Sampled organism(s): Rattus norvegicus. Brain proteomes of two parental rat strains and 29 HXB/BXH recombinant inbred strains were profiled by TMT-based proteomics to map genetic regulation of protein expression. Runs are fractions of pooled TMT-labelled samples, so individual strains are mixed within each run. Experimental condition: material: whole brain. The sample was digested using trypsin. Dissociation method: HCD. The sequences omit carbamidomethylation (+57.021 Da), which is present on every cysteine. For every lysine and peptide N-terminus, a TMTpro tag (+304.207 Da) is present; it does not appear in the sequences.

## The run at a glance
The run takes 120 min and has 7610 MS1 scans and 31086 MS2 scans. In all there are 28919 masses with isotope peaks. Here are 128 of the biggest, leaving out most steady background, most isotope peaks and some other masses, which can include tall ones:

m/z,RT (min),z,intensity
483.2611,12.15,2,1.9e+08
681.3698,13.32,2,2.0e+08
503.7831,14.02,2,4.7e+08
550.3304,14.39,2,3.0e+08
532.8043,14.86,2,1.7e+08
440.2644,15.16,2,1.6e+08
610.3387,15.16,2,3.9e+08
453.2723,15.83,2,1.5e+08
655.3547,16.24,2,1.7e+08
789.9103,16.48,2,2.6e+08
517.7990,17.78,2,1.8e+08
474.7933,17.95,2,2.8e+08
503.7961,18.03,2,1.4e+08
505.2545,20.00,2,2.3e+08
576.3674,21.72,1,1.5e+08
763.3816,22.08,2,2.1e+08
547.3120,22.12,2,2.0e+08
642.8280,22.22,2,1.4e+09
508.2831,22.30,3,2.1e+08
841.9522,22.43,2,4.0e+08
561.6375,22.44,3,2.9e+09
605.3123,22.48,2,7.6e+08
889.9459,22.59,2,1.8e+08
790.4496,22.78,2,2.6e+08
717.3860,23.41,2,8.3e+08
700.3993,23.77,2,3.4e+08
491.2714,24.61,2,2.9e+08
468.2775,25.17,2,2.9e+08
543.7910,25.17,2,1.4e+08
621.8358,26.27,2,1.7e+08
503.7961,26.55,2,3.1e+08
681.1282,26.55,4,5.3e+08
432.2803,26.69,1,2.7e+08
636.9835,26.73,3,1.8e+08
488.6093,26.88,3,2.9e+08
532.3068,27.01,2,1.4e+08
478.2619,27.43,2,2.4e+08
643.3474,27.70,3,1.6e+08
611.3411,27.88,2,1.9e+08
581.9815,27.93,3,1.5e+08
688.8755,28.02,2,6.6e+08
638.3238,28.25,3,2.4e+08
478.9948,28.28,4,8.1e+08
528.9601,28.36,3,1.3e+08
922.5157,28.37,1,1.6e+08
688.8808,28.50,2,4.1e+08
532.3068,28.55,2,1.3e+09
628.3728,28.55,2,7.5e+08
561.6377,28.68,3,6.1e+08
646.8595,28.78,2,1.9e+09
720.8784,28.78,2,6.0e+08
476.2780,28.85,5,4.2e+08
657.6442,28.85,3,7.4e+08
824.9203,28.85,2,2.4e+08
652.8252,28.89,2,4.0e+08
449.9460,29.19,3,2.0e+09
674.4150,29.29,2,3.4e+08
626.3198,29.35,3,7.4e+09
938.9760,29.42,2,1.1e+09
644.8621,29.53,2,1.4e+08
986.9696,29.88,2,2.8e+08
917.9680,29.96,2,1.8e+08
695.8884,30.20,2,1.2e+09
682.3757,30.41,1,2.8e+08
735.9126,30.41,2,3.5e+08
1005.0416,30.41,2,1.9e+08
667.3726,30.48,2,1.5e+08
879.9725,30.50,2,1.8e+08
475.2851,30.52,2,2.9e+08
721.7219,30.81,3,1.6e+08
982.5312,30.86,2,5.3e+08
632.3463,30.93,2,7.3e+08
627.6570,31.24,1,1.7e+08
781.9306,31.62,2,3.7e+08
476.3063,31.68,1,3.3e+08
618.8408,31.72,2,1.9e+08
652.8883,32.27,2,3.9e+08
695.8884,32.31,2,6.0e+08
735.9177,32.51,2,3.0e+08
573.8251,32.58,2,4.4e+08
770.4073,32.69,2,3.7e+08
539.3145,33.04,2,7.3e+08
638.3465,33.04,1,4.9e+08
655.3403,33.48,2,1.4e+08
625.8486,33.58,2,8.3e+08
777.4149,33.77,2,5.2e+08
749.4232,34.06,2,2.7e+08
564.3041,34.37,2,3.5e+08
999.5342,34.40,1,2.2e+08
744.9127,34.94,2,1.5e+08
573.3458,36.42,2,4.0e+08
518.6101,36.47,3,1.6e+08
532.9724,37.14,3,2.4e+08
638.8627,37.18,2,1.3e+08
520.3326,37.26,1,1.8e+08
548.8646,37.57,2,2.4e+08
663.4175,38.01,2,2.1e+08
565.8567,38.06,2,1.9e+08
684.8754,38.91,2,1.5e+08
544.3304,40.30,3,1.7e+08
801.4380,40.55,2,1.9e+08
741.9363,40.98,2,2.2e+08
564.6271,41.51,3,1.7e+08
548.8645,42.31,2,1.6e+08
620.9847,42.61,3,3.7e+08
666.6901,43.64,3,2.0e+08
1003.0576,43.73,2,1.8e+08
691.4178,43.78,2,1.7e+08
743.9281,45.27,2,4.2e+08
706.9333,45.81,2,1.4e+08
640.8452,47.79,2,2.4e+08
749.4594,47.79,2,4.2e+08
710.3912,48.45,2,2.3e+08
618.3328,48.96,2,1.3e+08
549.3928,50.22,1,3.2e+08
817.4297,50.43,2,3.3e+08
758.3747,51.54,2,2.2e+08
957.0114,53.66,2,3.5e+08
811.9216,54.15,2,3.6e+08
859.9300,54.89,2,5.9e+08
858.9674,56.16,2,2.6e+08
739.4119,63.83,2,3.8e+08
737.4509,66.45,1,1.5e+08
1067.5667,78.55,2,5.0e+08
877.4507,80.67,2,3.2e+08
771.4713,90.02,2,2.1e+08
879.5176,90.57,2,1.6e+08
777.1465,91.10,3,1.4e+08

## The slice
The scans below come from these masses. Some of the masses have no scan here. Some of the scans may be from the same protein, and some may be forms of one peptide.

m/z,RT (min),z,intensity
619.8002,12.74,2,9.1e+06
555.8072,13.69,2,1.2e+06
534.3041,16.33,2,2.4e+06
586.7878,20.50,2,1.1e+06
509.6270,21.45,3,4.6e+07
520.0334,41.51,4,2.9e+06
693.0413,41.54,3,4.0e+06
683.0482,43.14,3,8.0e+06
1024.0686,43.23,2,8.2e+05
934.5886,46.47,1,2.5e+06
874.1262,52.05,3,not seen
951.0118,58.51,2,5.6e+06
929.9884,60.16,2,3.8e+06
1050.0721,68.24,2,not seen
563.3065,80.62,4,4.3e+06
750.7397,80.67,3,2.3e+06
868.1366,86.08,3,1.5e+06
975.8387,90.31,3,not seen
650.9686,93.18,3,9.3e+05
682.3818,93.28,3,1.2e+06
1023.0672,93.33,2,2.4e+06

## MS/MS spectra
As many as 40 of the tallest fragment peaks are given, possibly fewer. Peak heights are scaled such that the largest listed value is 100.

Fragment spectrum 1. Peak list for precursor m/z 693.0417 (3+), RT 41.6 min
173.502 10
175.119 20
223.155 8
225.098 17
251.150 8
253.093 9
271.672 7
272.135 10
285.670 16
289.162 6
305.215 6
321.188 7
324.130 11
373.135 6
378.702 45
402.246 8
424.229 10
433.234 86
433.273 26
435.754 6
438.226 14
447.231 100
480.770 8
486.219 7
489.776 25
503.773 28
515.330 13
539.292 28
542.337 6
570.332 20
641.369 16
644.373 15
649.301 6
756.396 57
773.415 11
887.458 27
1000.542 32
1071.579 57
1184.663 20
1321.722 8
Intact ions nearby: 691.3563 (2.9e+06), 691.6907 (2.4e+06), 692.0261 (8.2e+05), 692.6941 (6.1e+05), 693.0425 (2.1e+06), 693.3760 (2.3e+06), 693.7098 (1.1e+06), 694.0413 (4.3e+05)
Interpreted peaks:
mz,ion
175.119,y1 +R
289.162,y2 +N
402.246,y3 +I
515.330,y4 +I
644.373,y5 +E
773.415,y6 +E
887.458,y7 +N
1000.542,y8 +L
1071.579,y9 +A
1184.663,y10 +L
1321.722,y11 +H
433.273,b1 +Q
570.332,b2 +H
285.670,b2++
641.369,b3 +A
321.188,b3++
756.396,b4 +D
378.702,b4++
447.231,b5++ +H
503.773,b6++ +L
539.292,b7++ +A
272.135,y2-NH3
438.226,b5-H2O++
542.337,a2
223.155,internal HL-CO
225.098,internal DH-CO
251.150,internal HL
253.093,internal DH
324.130,internal HAD
373.135,internal NEE
486.219,internal LNEE
305.215,cleaved tag
Suggested sequence: QHADHLALNEEIINR
Estimated confidence: firm, 99%
Source protein: Microtubule-actin cross-linking factor 1 (Macf1, D3ZHV2)

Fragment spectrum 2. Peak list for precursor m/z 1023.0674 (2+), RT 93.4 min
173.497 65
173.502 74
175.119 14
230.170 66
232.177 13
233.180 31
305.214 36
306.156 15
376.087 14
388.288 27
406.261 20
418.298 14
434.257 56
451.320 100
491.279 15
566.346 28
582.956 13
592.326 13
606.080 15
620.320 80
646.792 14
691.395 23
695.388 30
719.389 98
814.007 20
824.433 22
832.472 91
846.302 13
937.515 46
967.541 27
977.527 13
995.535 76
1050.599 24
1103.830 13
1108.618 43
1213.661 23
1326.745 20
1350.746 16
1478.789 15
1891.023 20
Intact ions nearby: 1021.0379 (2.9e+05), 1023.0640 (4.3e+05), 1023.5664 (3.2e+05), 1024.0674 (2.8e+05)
Interpreted peaks:
mz,ion
451.320,y1 +K
566.346,y2 +D
695.388,y3 +E
824.433,y4 +E
937.515,y5 +I
1050.599,y6 +I
1213.661,y7 +Y
1326.745,y8 +L
434.257,b1 +E
491.279,b2 +G
620.320,b3 +E
719.389,b4 +V
832.472,b5 +L
995.535,b6 +Y
1108.618,b7 +I
1350.746,b9 +IE
977.527,b6-H2O
406.261,a1
592.326,a3
691.395,a4
967.541,a6
305.214,cleaved tag
Suggested sequence: EGEVLYIIEEDK
Estimated confidence: firm, 99%
Source protein: Formin-binding protein 1-like (Fnbp1l, Q2HWF0)

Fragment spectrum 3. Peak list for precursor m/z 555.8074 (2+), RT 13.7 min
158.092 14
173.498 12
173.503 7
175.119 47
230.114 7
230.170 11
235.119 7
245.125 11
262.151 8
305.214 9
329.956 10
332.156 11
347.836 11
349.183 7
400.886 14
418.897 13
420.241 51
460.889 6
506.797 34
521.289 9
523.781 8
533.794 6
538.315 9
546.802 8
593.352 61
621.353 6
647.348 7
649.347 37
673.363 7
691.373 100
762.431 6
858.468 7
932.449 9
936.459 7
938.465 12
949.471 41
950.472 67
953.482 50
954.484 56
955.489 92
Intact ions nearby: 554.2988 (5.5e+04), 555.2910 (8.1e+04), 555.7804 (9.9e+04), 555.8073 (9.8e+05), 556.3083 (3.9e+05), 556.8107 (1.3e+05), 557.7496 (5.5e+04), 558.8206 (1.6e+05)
Interpreted peaks:
mz,ion
175.119,y1 +R
262.151,y2 +S
349.183,y3 +S
691.373,y6 +TQI
420.241,b1 +D
521.289,b2 +T
649.347,b3 +Q
762.431,b4 +I
158.092,y1-NH3
245.125,y2-NH3
332.156,y3-NH3
673.363,y6-H2O
621.353,a3
546.802,precursor-H2O++
305.214,cleaved tag
Suggested sequence: DTQISSR
Estimated confidence: firm, 99%
Source protein: Neurofascin (Nfasc, P97685)

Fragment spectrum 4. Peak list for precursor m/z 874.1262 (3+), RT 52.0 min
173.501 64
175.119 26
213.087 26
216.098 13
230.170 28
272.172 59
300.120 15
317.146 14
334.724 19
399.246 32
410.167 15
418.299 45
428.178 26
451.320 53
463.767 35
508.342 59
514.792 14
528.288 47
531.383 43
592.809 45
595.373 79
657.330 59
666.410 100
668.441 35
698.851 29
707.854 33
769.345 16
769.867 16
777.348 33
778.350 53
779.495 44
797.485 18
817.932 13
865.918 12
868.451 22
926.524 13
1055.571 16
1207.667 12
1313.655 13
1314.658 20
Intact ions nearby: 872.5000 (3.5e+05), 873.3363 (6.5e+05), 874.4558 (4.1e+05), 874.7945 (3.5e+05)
Interpreted peaks:
mz,ion
451.320,y1 +K
508.342,y2 +G
595.373,y3 +S
666.410,y4 +A
779.495,y5 +L
418.299,b1 +L
531.383,b2 +I
668.441,b3 +H
334.724,b3++
797.485,b4 +E
399.246,b4++
926.524,b5 +E
463.767,b5++
1055.571,b6 +E
528.288,b6++
592.809,b7++ +E
1313.655,b8 +E
657.330,b8++
707.854,b9++ +T
698.851,b9-H2O++
868.451,precursor-NH3+++
213.087,internal PD
216.098,internal SQ
300.120,internal PDS
428.178,internal PDSQ
1314.658,b8 isotope
Suggested sequence: LIHEEEEETPDSQLASGK
Estimated confidence: firm, 99%
Source protein: Sorting nexin 25 (Snx25, A0A8I5ZS17)

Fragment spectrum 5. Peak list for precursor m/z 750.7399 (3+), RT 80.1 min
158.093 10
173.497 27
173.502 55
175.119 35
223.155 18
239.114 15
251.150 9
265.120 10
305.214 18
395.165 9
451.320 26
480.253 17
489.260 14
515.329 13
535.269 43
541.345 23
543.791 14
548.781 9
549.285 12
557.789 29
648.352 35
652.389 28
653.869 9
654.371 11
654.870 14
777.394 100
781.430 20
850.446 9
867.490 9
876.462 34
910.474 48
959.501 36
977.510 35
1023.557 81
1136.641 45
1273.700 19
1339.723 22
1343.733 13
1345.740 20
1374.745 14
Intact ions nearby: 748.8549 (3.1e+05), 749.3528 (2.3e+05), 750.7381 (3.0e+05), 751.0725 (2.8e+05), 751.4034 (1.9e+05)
Interpreted peaks:
mz,ion
175.119,y1 +R
515.329,y4 +QLV
652.389,y5 +H
781.430,y6 +E
910.474,y7 +E
1023.557,y8 +I
1136.641,y9 +L
1273.700,y10 +H
1374.745,y11 +T
535.269,b2 +DD
648.352,b3 +L
777.394,b4 +E
876.462,b5 +V
977.510,b6 +T
557.789,b7++ +H
158.093,y1-NH3
959.501,b6-H2O
548.781,b7-H2O++
223.155,internal HL-CO
239.114,internal TH
251.150,internal HL
395.165,internal EHQ
305.214,cleaved tag
549.285,b7-H2O++ isotope
Suggested sequence: DDLEVTHLIEEHQLVR
Estimated confidence: firm, 99%
Source protein: Ro60, Y RNA binding protein (Ro60, A0ABK0LK12)

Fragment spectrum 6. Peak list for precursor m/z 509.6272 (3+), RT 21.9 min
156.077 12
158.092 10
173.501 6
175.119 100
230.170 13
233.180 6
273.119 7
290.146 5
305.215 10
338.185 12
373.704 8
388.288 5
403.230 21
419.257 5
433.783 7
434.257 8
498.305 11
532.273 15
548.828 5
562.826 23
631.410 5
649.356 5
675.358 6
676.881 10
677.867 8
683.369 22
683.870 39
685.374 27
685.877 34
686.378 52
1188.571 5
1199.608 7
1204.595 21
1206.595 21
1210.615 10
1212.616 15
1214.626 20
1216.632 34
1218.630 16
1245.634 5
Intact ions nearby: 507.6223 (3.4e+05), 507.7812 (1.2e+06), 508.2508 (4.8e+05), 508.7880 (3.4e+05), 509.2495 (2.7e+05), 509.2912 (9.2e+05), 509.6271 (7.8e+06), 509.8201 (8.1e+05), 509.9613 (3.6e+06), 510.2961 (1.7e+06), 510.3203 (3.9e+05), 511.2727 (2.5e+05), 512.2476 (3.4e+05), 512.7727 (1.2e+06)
Interpreted peaks:
mz,ion
175.119,y1 +R
290.146,y2 +D
403.230,y3 +L
532.273,y4 +E
434.257,b1 +E
433.783,b2++ +K
498.305,b3++ +E
562.826,b4++ +E
676.881,b6++ +LD
158.092,y1-NH3
273.119,y2-NH3
305.215,cleaved tag
Suggested sequence: EKEELDR
Estimated confidence: tentative, 50%
Next best: EKEEIDR (tentative, 50%)
Source protein: RalA-binding protein 1 (Ralbp1, Q62796) (or a close relative)

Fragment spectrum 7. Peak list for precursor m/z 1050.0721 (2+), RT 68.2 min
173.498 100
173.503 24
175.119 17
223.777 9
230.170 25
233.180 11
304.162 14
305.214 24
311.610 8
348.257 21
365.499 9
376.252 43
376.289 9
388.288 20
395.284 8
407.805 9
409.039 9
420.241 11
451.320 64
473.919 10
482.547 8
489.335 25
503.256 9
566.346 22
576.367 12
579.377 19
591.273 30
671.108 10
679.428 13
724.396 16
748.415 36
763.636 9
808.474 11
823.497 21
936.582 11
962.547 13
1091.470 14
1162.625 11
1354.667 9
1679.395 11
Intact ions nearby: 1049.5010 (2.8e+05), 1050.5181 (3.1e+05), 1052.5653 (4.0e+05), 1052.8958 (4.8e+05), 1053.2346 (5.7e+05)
Interpreted peaks:
mz,ion
451.320,y1 +K
566.346,y2 +D
679.428,y3 +L
808.474,y4 +E
376.252,b1 +A
489.335,b2 +I
576.367,b3 +S
748.415,b5 +GD
962.547,b7 +LT
1162.625,b9 +AE
348.257,a1
305.214,cleaved tag
Suggested sequence: AISGDLTAEEELDK
Estimated confidence: firm, 99%
Source protein: Voltage-dependent L-type calcium channel subunit alpha-1C (Cacna1c, P22002)

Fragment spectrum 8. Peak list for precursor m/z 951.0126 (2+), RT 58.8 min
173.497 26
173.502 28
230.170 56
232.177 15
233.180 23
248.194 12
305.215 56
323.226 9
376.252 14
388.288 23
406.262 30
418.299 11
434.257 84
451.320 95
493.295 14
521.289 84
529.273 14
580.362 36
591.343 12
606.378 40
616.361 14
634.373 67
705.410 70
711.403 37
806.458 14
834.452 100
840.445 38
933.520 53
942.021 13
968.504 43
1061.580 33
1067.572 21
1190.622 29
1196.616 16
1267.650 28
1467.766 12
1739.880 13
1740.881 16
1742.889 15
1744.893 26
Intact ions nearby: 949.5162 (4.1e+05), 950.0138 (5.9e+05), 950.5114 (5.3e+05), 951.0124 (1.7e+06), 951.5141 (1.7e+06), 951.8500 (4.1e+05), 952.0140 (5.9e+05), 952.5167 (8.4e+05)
Interpreted peaks:
mz,ion
451.320,y1 +K
580.362,y2 +E
711.403,y3 +M
840.445,y4 +E
968.504,y5 +Q
1067.572,y6 +V
1196.616,y7 +E
1267.650,y8 +A
1467.766,y10 +SI
434.257,b1 +E
521.289,b2 +S
634.373,b3 +I
705.410,b4 +A
834.452,b5 +E
933.520,b6 +V
1061.580,b7 +Q
1190.622,b8 +E
616.361,b3-H2O
406.262,a1
493.295,a2
606.378,a3
806.458,a5
305.215,cleaved tag
Suggested sequence: ESIAEVQEMEK
Estimated confidence: firm, 99%
Source protein: IQ motif and Sec7 domain ArfGEF 2 (Iqsec2, A0A8I6GKX8)

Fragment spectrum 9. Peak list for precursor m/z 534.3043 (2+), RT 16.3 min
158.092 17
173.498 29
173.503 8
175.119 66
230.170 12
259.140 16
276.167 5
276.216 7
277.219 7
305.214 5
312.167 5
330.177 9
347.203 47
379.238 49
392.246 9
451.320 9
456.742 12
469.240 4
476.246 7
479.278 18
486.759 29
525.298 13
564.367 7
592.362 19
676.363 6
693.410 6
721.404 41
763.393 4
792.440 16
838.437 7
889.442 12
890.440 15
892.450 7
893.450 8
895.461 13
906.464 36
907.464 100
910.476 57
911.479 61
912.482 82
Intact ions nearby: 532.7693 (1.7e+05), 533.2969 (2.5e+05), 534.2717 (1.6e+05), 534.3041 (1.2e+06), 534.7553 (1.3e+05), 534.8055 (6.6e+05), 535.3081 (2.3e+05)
Interpreted peaks:
mz,ion
175.119,y1 +R
276.167,y2 +T
347.203,y3 +A
476.246,y4 +E
676.363,y6 +SL
392.246,b1 +S
479.278,b2 +S
592.362,b3 +L
721.404,b4 +E
792.440,b5 +A
158.092,y1-NH3
259.140,y2-NH3
330.177,y3-NH3
564.367,a3
693.410,a4
525.298,precursor-H2O++
305.214,cleaved tag
Suggested sequence: SSLEATR
Estimated confidence: firm, 99%
Source protein: Microtubule-actin cross-linking factor 1 (Macf1, D3ZHV2)

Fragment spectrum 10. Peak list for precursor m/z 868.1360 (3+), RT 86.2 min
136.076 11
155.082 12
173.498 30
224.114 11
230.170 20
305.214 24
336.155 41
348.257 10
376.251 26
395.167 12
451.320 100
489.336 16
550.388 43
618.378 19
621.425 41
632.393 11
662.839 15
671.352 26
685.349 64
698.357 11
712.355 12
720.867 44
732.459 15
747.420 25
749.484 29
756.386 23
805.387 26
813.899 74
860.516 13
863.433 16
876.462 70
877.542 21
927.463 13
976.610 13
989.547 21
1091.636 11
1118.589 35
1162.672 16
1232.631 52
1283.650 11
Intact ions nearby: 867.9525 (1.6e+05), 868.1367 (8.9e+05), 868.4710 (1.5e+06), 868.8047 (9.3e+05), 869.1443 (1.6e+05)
Interpreted peaks:
mz,ion
451.320,y1 +K
550.388,y2 +V
621.425,y3 +A
749.484,y4 +Q
877.542,y5 +Q
976.610,y6 +V
1091.636,y7 +D
1162.672,y8 +A
376.251,b1 +A
489.336,b2 +L
618.378,b3 +E
747.420,b4 +E
876.462,b5 +E
989.547,b6 +I
1118.589,b7 +E
1232.631,b8 +N
685.349,b9++ +H
720.867,b10++ +A
756.386,b11++ +A
813.899,b12++ +D
863.433,b13++ +V
927.463,b14++ +Q
732.459,y4-NH3
860.516,y5-NH3
712.355,b10-NH3++
805.387,b12-NH3++
348.257,a1
395.167,internal HAAD
305.214,cleaved tag
Suggested sequence: ALEEEIENHAADVQQAVK
Estimated confidence: firm, 99%
Source protein: Microtubule-actin cross-linking factor 1 (Macf1, D3ZHV2)

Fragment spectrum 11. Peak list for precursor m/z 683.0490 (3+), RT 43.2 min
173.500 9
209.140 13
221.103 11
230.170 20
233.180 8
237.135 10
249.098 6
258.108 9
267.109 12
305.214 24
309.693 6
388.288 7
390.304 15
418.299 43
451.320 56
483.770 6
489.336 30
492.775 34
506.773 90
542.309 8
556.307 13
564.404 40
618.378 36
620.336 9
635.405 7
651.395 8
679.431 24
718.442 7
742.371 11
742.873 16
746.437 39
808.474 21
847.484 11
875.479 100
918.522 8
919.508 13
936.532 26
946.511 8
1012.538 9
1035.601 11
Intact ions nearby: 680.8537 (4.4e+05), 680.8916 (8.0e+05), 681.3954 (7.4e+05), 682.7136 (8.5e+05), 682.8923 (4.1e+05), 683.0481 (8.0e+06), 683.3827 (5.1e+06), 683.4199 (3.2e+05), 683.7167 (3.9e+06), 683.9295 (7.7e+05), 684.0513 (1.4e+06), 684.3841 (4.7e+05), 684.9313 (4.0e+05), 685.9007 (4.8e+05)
Interpreted peaks:
mz,ion
451.320,y1 +K
564.404,y2 +L
679.431,y3 +D
808.474,y4 +E
936.532,y5 +Q
1035.601,y6 +V
418.299,b1 +I
489.336,b2 +A
618.378,b3 +E
746.437,b4 +Q
875.479,b5 +E
1012.538,b6 +H
506.773,b6++
556.307,b7++ +V
620.336,b8++ +Q
742.371,b10++ +ED
918.522,y5-H2O
919.508,y5-NH3
390.304,a1
718.442,a4
847.484,a5
209.140,internal HV-CO
237.135,internal HV
249.098,internal EH-H2O
258.108,internal EQ
267.109,internal EH
305.214,cleaved tag
742.873,b10++ isotope
Suggested sequence: IAEQEHVQEDLK
Estimated confidence: firm, 99%
Source protein: Microtubule-actin cross-linking factor 1 (Macf1, D3ZHV2)

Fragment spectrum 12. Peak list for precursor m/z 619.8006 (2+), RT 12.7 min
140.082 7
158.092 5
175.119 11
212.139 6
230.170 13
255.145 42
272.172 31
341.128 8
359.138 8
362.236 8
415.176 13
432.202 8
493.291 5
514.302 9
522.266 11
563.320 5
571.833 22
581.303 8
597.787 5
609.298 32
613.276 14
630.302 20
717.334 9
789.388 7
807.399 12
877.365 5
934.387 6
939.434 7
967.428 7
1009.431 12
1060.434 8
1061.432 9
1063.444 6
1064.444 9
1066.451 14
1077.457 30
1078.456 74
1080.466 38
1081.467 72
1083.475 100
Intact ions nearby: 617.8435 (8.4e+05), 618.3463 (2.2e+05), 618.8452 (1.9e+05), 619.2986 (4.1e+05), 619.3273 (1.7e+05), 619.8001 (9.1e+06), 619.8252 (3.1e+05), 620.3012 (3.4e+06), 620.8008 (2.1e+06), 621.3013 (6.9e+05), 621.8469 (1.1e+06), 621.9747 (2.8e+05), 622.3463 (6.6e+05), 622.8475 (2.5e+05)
Interpreted peaks:
mz,ion
175.119,y1 +R
272.172,y2 +P
432.202,y3 +C
630.302,y5 +PT
717.334,y6 +S
877.365,y7 +C
362.236,b1 +G
522.266,b2 +C
609.298,b3 +S
807.399,b5 +PT
967.428,b6 +C
158.092,y1-NH3
255.145,y2-NH3
415.176,y3-NH3
613.276,y5-NH3
789.388,b5-H2O
581.303,a3
939.434,a6
341.128,internal PTC-H2O
359.138,internal PTC
Suggested sequence: GCSPTCPR
Estimated confidence: firm, 99%
Source protein: Similar to lymphocyte antigen 6 complex, locus E, isoform CRA_a (Ly6e, A6HRZ9)

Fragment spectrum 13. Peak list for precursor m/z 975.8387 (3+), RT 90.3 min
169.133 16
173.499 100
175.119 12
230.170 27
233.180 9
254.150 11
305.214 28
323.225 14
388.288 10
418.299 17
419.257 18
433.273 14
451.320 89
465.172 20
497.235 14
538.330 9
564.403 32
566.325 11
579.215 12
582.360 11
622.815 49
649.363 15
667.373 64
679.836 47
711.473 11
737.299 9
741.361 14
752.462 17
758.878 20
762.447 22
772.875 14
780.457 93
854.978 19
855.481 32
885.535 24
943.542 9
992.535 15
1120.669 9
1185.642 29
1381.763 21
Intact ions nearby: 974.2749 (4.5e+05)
Interpreted peaks:
mz,ion
451.320,y1 +K
564.403,y2 +I
711.473,y3 +F
885.535,y5 +SS
1185.642,y9
1381.763,y11 +PV
419.257,b1 +N
566.325,b2 +F
667.373,b3 +T
780.457,b4 +I
992.535,b6 +PD
622.815,b8++ +HD
679.836,b9++ +N
772.875,b10++ +W
649.363,b3-H2O
762.447,b4-H2O
538.330,a2
752.462,a4
254.150,internal PVG
465.172,internal PDHD
497.235,internal PVGAGD
579.215,internal PDHDN
305.214,cleaved tag
Suggested sequence: NFTIPDHDNWPVGAGDSSFIK
Estimated confidence: firm, 99%
Source protein: Peroxisomal trans-2-enoyl-CoA reductase (Pecr, Q9WVK3)

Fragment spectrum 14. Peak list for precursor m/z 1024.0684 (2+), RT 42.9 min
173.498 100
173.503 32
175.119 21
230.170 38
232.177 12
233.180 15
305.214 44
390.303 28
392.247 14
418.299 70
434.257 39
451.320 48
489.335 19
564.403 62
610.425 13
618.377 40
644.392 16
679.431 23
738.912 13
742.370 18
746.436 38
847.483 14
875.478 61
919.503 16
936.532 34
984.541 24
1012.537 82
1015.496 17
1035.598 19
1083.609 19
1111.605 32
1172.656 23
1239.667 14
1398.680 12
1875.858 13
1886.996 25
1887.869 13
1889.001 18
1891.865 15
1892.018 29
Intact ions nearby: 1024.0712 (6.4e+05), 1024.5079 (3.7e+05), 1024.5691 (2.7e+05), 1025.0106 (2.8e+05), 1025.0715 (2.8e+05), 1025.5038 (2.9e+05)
The same neutral mass as scan 11, in a different charge state and at about the same time. The peaks in common include scan 11's b5, b6, b10++, y1, y2, y3, y5 and y6.
Interpreted peaks:
mz,ion
451.320,y1 +K
564.403,y2 +L
679.431,y3 +D
936.532,y5 +QE
1035.598,y6 +V
1172.656,y7 +H
418.299,b1 +I
489.335,b2 +A
618.377,b3 +E
746.436,b4 +Q
875.478,b5 +E
1012.537,b6 +H
1111.605,b7 +V
1239.667,b8 +Q
742.370,b10++ +ED
919.503,y5-NH3
390.303,a1
847.483,a5
984.541,a6
1083.609,a7
305.214,cleaved tag
Suggested sequence: IAEQEHVQEDLK
Estimated confidence: firm, 99%
Source protein: Microtubule-actin cross-linking factor 1 (Macf1, D3ZHV2)

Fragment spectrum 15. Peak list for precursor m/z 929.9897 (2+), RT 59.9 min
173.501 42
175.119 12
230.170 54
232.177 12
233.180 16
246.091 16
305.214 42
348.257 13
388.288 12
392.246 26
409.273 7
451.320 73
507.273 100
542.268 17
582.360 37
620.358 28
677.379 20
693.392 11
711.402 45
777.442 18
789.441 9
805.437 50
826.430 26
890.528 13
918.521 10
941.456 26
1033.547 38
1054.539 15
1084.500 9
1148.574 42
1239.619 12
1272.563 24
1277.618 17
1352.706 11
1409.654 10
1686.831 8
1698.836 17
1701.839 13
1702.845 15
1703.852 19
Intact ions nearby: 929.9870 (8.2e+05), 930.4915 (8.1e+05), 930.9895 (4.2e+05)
Interpreted peaks:
mz,ion
451.320,y1 +K
582.360,y2 +M
711.402,y3 +E
826.430,y4 +D
941.456,y5 +D
1054.539,y6 +L
1239.619,y8 +GQ
1352.706,y9 +L
392.246,b1 +S
507.273,b2 +D
620.358,b3 +L
677.379,b4 +G
805.437,b5 +Q
918.521,b6 +L
1033.547,b7 +D
1148.574,b8 +D
1277.618,b9 +E
693.392,y3-H2O
777.442,a5
890.528,a6
305.214,cleaved tag
Suggested sequence: SDLGQLDDEMK
Estimated confidence: firm, 99%
Source protein: Microtubule-actin cross-linking factor 1 (Macf1, D3ZHV2)

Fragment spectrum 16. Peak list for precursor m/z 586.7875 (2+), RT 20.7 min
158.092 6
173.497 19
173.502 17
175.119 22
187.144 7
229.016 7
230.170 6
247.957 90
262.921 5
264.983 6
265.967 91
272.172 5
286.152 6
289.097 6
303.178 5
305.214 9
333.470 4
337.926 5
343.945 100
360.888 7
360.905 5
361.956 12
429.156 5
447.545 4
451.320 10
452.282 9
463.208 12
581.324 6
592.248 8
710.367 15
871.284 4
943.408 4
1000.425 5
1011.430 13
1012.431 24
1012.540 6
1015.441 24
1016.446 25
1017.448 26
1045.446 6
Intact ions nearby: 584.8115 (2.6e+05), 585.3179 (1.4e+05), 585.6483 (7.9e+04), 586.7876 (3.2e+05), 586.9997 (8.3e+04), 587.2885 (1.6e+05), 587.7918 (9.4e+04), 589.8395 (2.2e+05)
Interpreted peaks:
mz,ion
175.119,y1 +R
463.208,y4 +ACG
592.248,y5 +E
452.282,b1 +F
581.324,b2 +E
710.367,b3 +E
158.092,y1-NH3
305.214,cleaved tag
Suggested sequence: FEEACGR
Estimated confidence: good, 85%
Next best: none of these (speculative, 15%)
Source protein: RalA-binding protein 1 (Ralbp1, Q62796)

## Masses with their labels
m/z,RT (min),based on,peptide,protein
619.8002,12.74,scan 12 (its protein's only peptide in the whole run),GCSPTCPR,Ly6e (rests on one peptide)
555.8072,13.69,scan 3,DTQISSR,Nfasc
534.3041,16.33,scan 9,SSLEATR,Macf1
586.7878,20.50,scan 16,FEEACGR,Ralbp1
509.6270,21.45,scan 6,EKEELDR (I or L uncertain),Ralbp1 (or a close relative)
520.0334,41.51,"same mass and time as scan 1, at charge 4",QHADHLALNEEIINR,Macf1
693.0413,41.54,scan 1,QHADHLALNEEIINR,Macf1
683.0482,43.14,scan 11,IAEQEHVQEDLK,Macf1
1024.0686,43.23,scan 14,IAEQEHVQEDLK,Macf1
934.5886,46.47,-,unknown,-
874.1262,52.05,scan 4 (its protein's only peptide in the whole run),LIHEEEEETPDSQLASGK,Snx25 (rests on one peptide)
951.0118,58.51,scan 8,ESIAEVQEMEK,Iqsec2
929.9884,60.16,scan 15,SDLGQLDDEMK,Macf1
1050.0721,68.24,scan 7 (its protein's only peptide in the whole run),AISGDLTAEEELDK,Cacna1c (rests on one peptide)
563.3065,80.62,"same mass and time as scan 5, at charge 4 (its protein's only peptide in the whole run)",DDLEVTHLIEEHQLVR,Ro60 (rests on one peptide)
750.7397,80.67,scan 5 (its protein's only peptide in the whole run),DDLEVTHLIEEHQLVR,Ro60 (rests on one peptide)
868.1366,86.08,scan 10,ALEEEIENHAADVQQAVK,Macf1
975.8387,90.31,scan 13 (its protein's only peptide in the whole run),NFTIPDHDNWPVGAGDSSFIK,Pecr (rests on one peptide)
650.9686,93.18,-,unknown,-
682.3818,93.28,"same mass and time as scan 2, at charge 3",EGEVLYIIEEDK,Fnbp1l
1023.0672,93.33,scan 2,EGEVLYIIEEDK,Fnbp1l

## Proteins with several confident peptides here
- Scans 1, 9, 10, 11, 14 and 15: 5 peptides of Microtubule-actin cross-linking factor 1 (Macf1, D3ZHV2). These scans cover residues 1091-1102, 2100-2106, 2669-2679, 3431-3448 and 3534-3548 of its 5430 residues.
- Scans 6 and 16: 2 peptides of RalA-binding protein 1 (Ralbp1, Q62796). These scans cover residues 287-293 and 510-516 of its 647 residues. 1 of the peptides could also come from a close relative.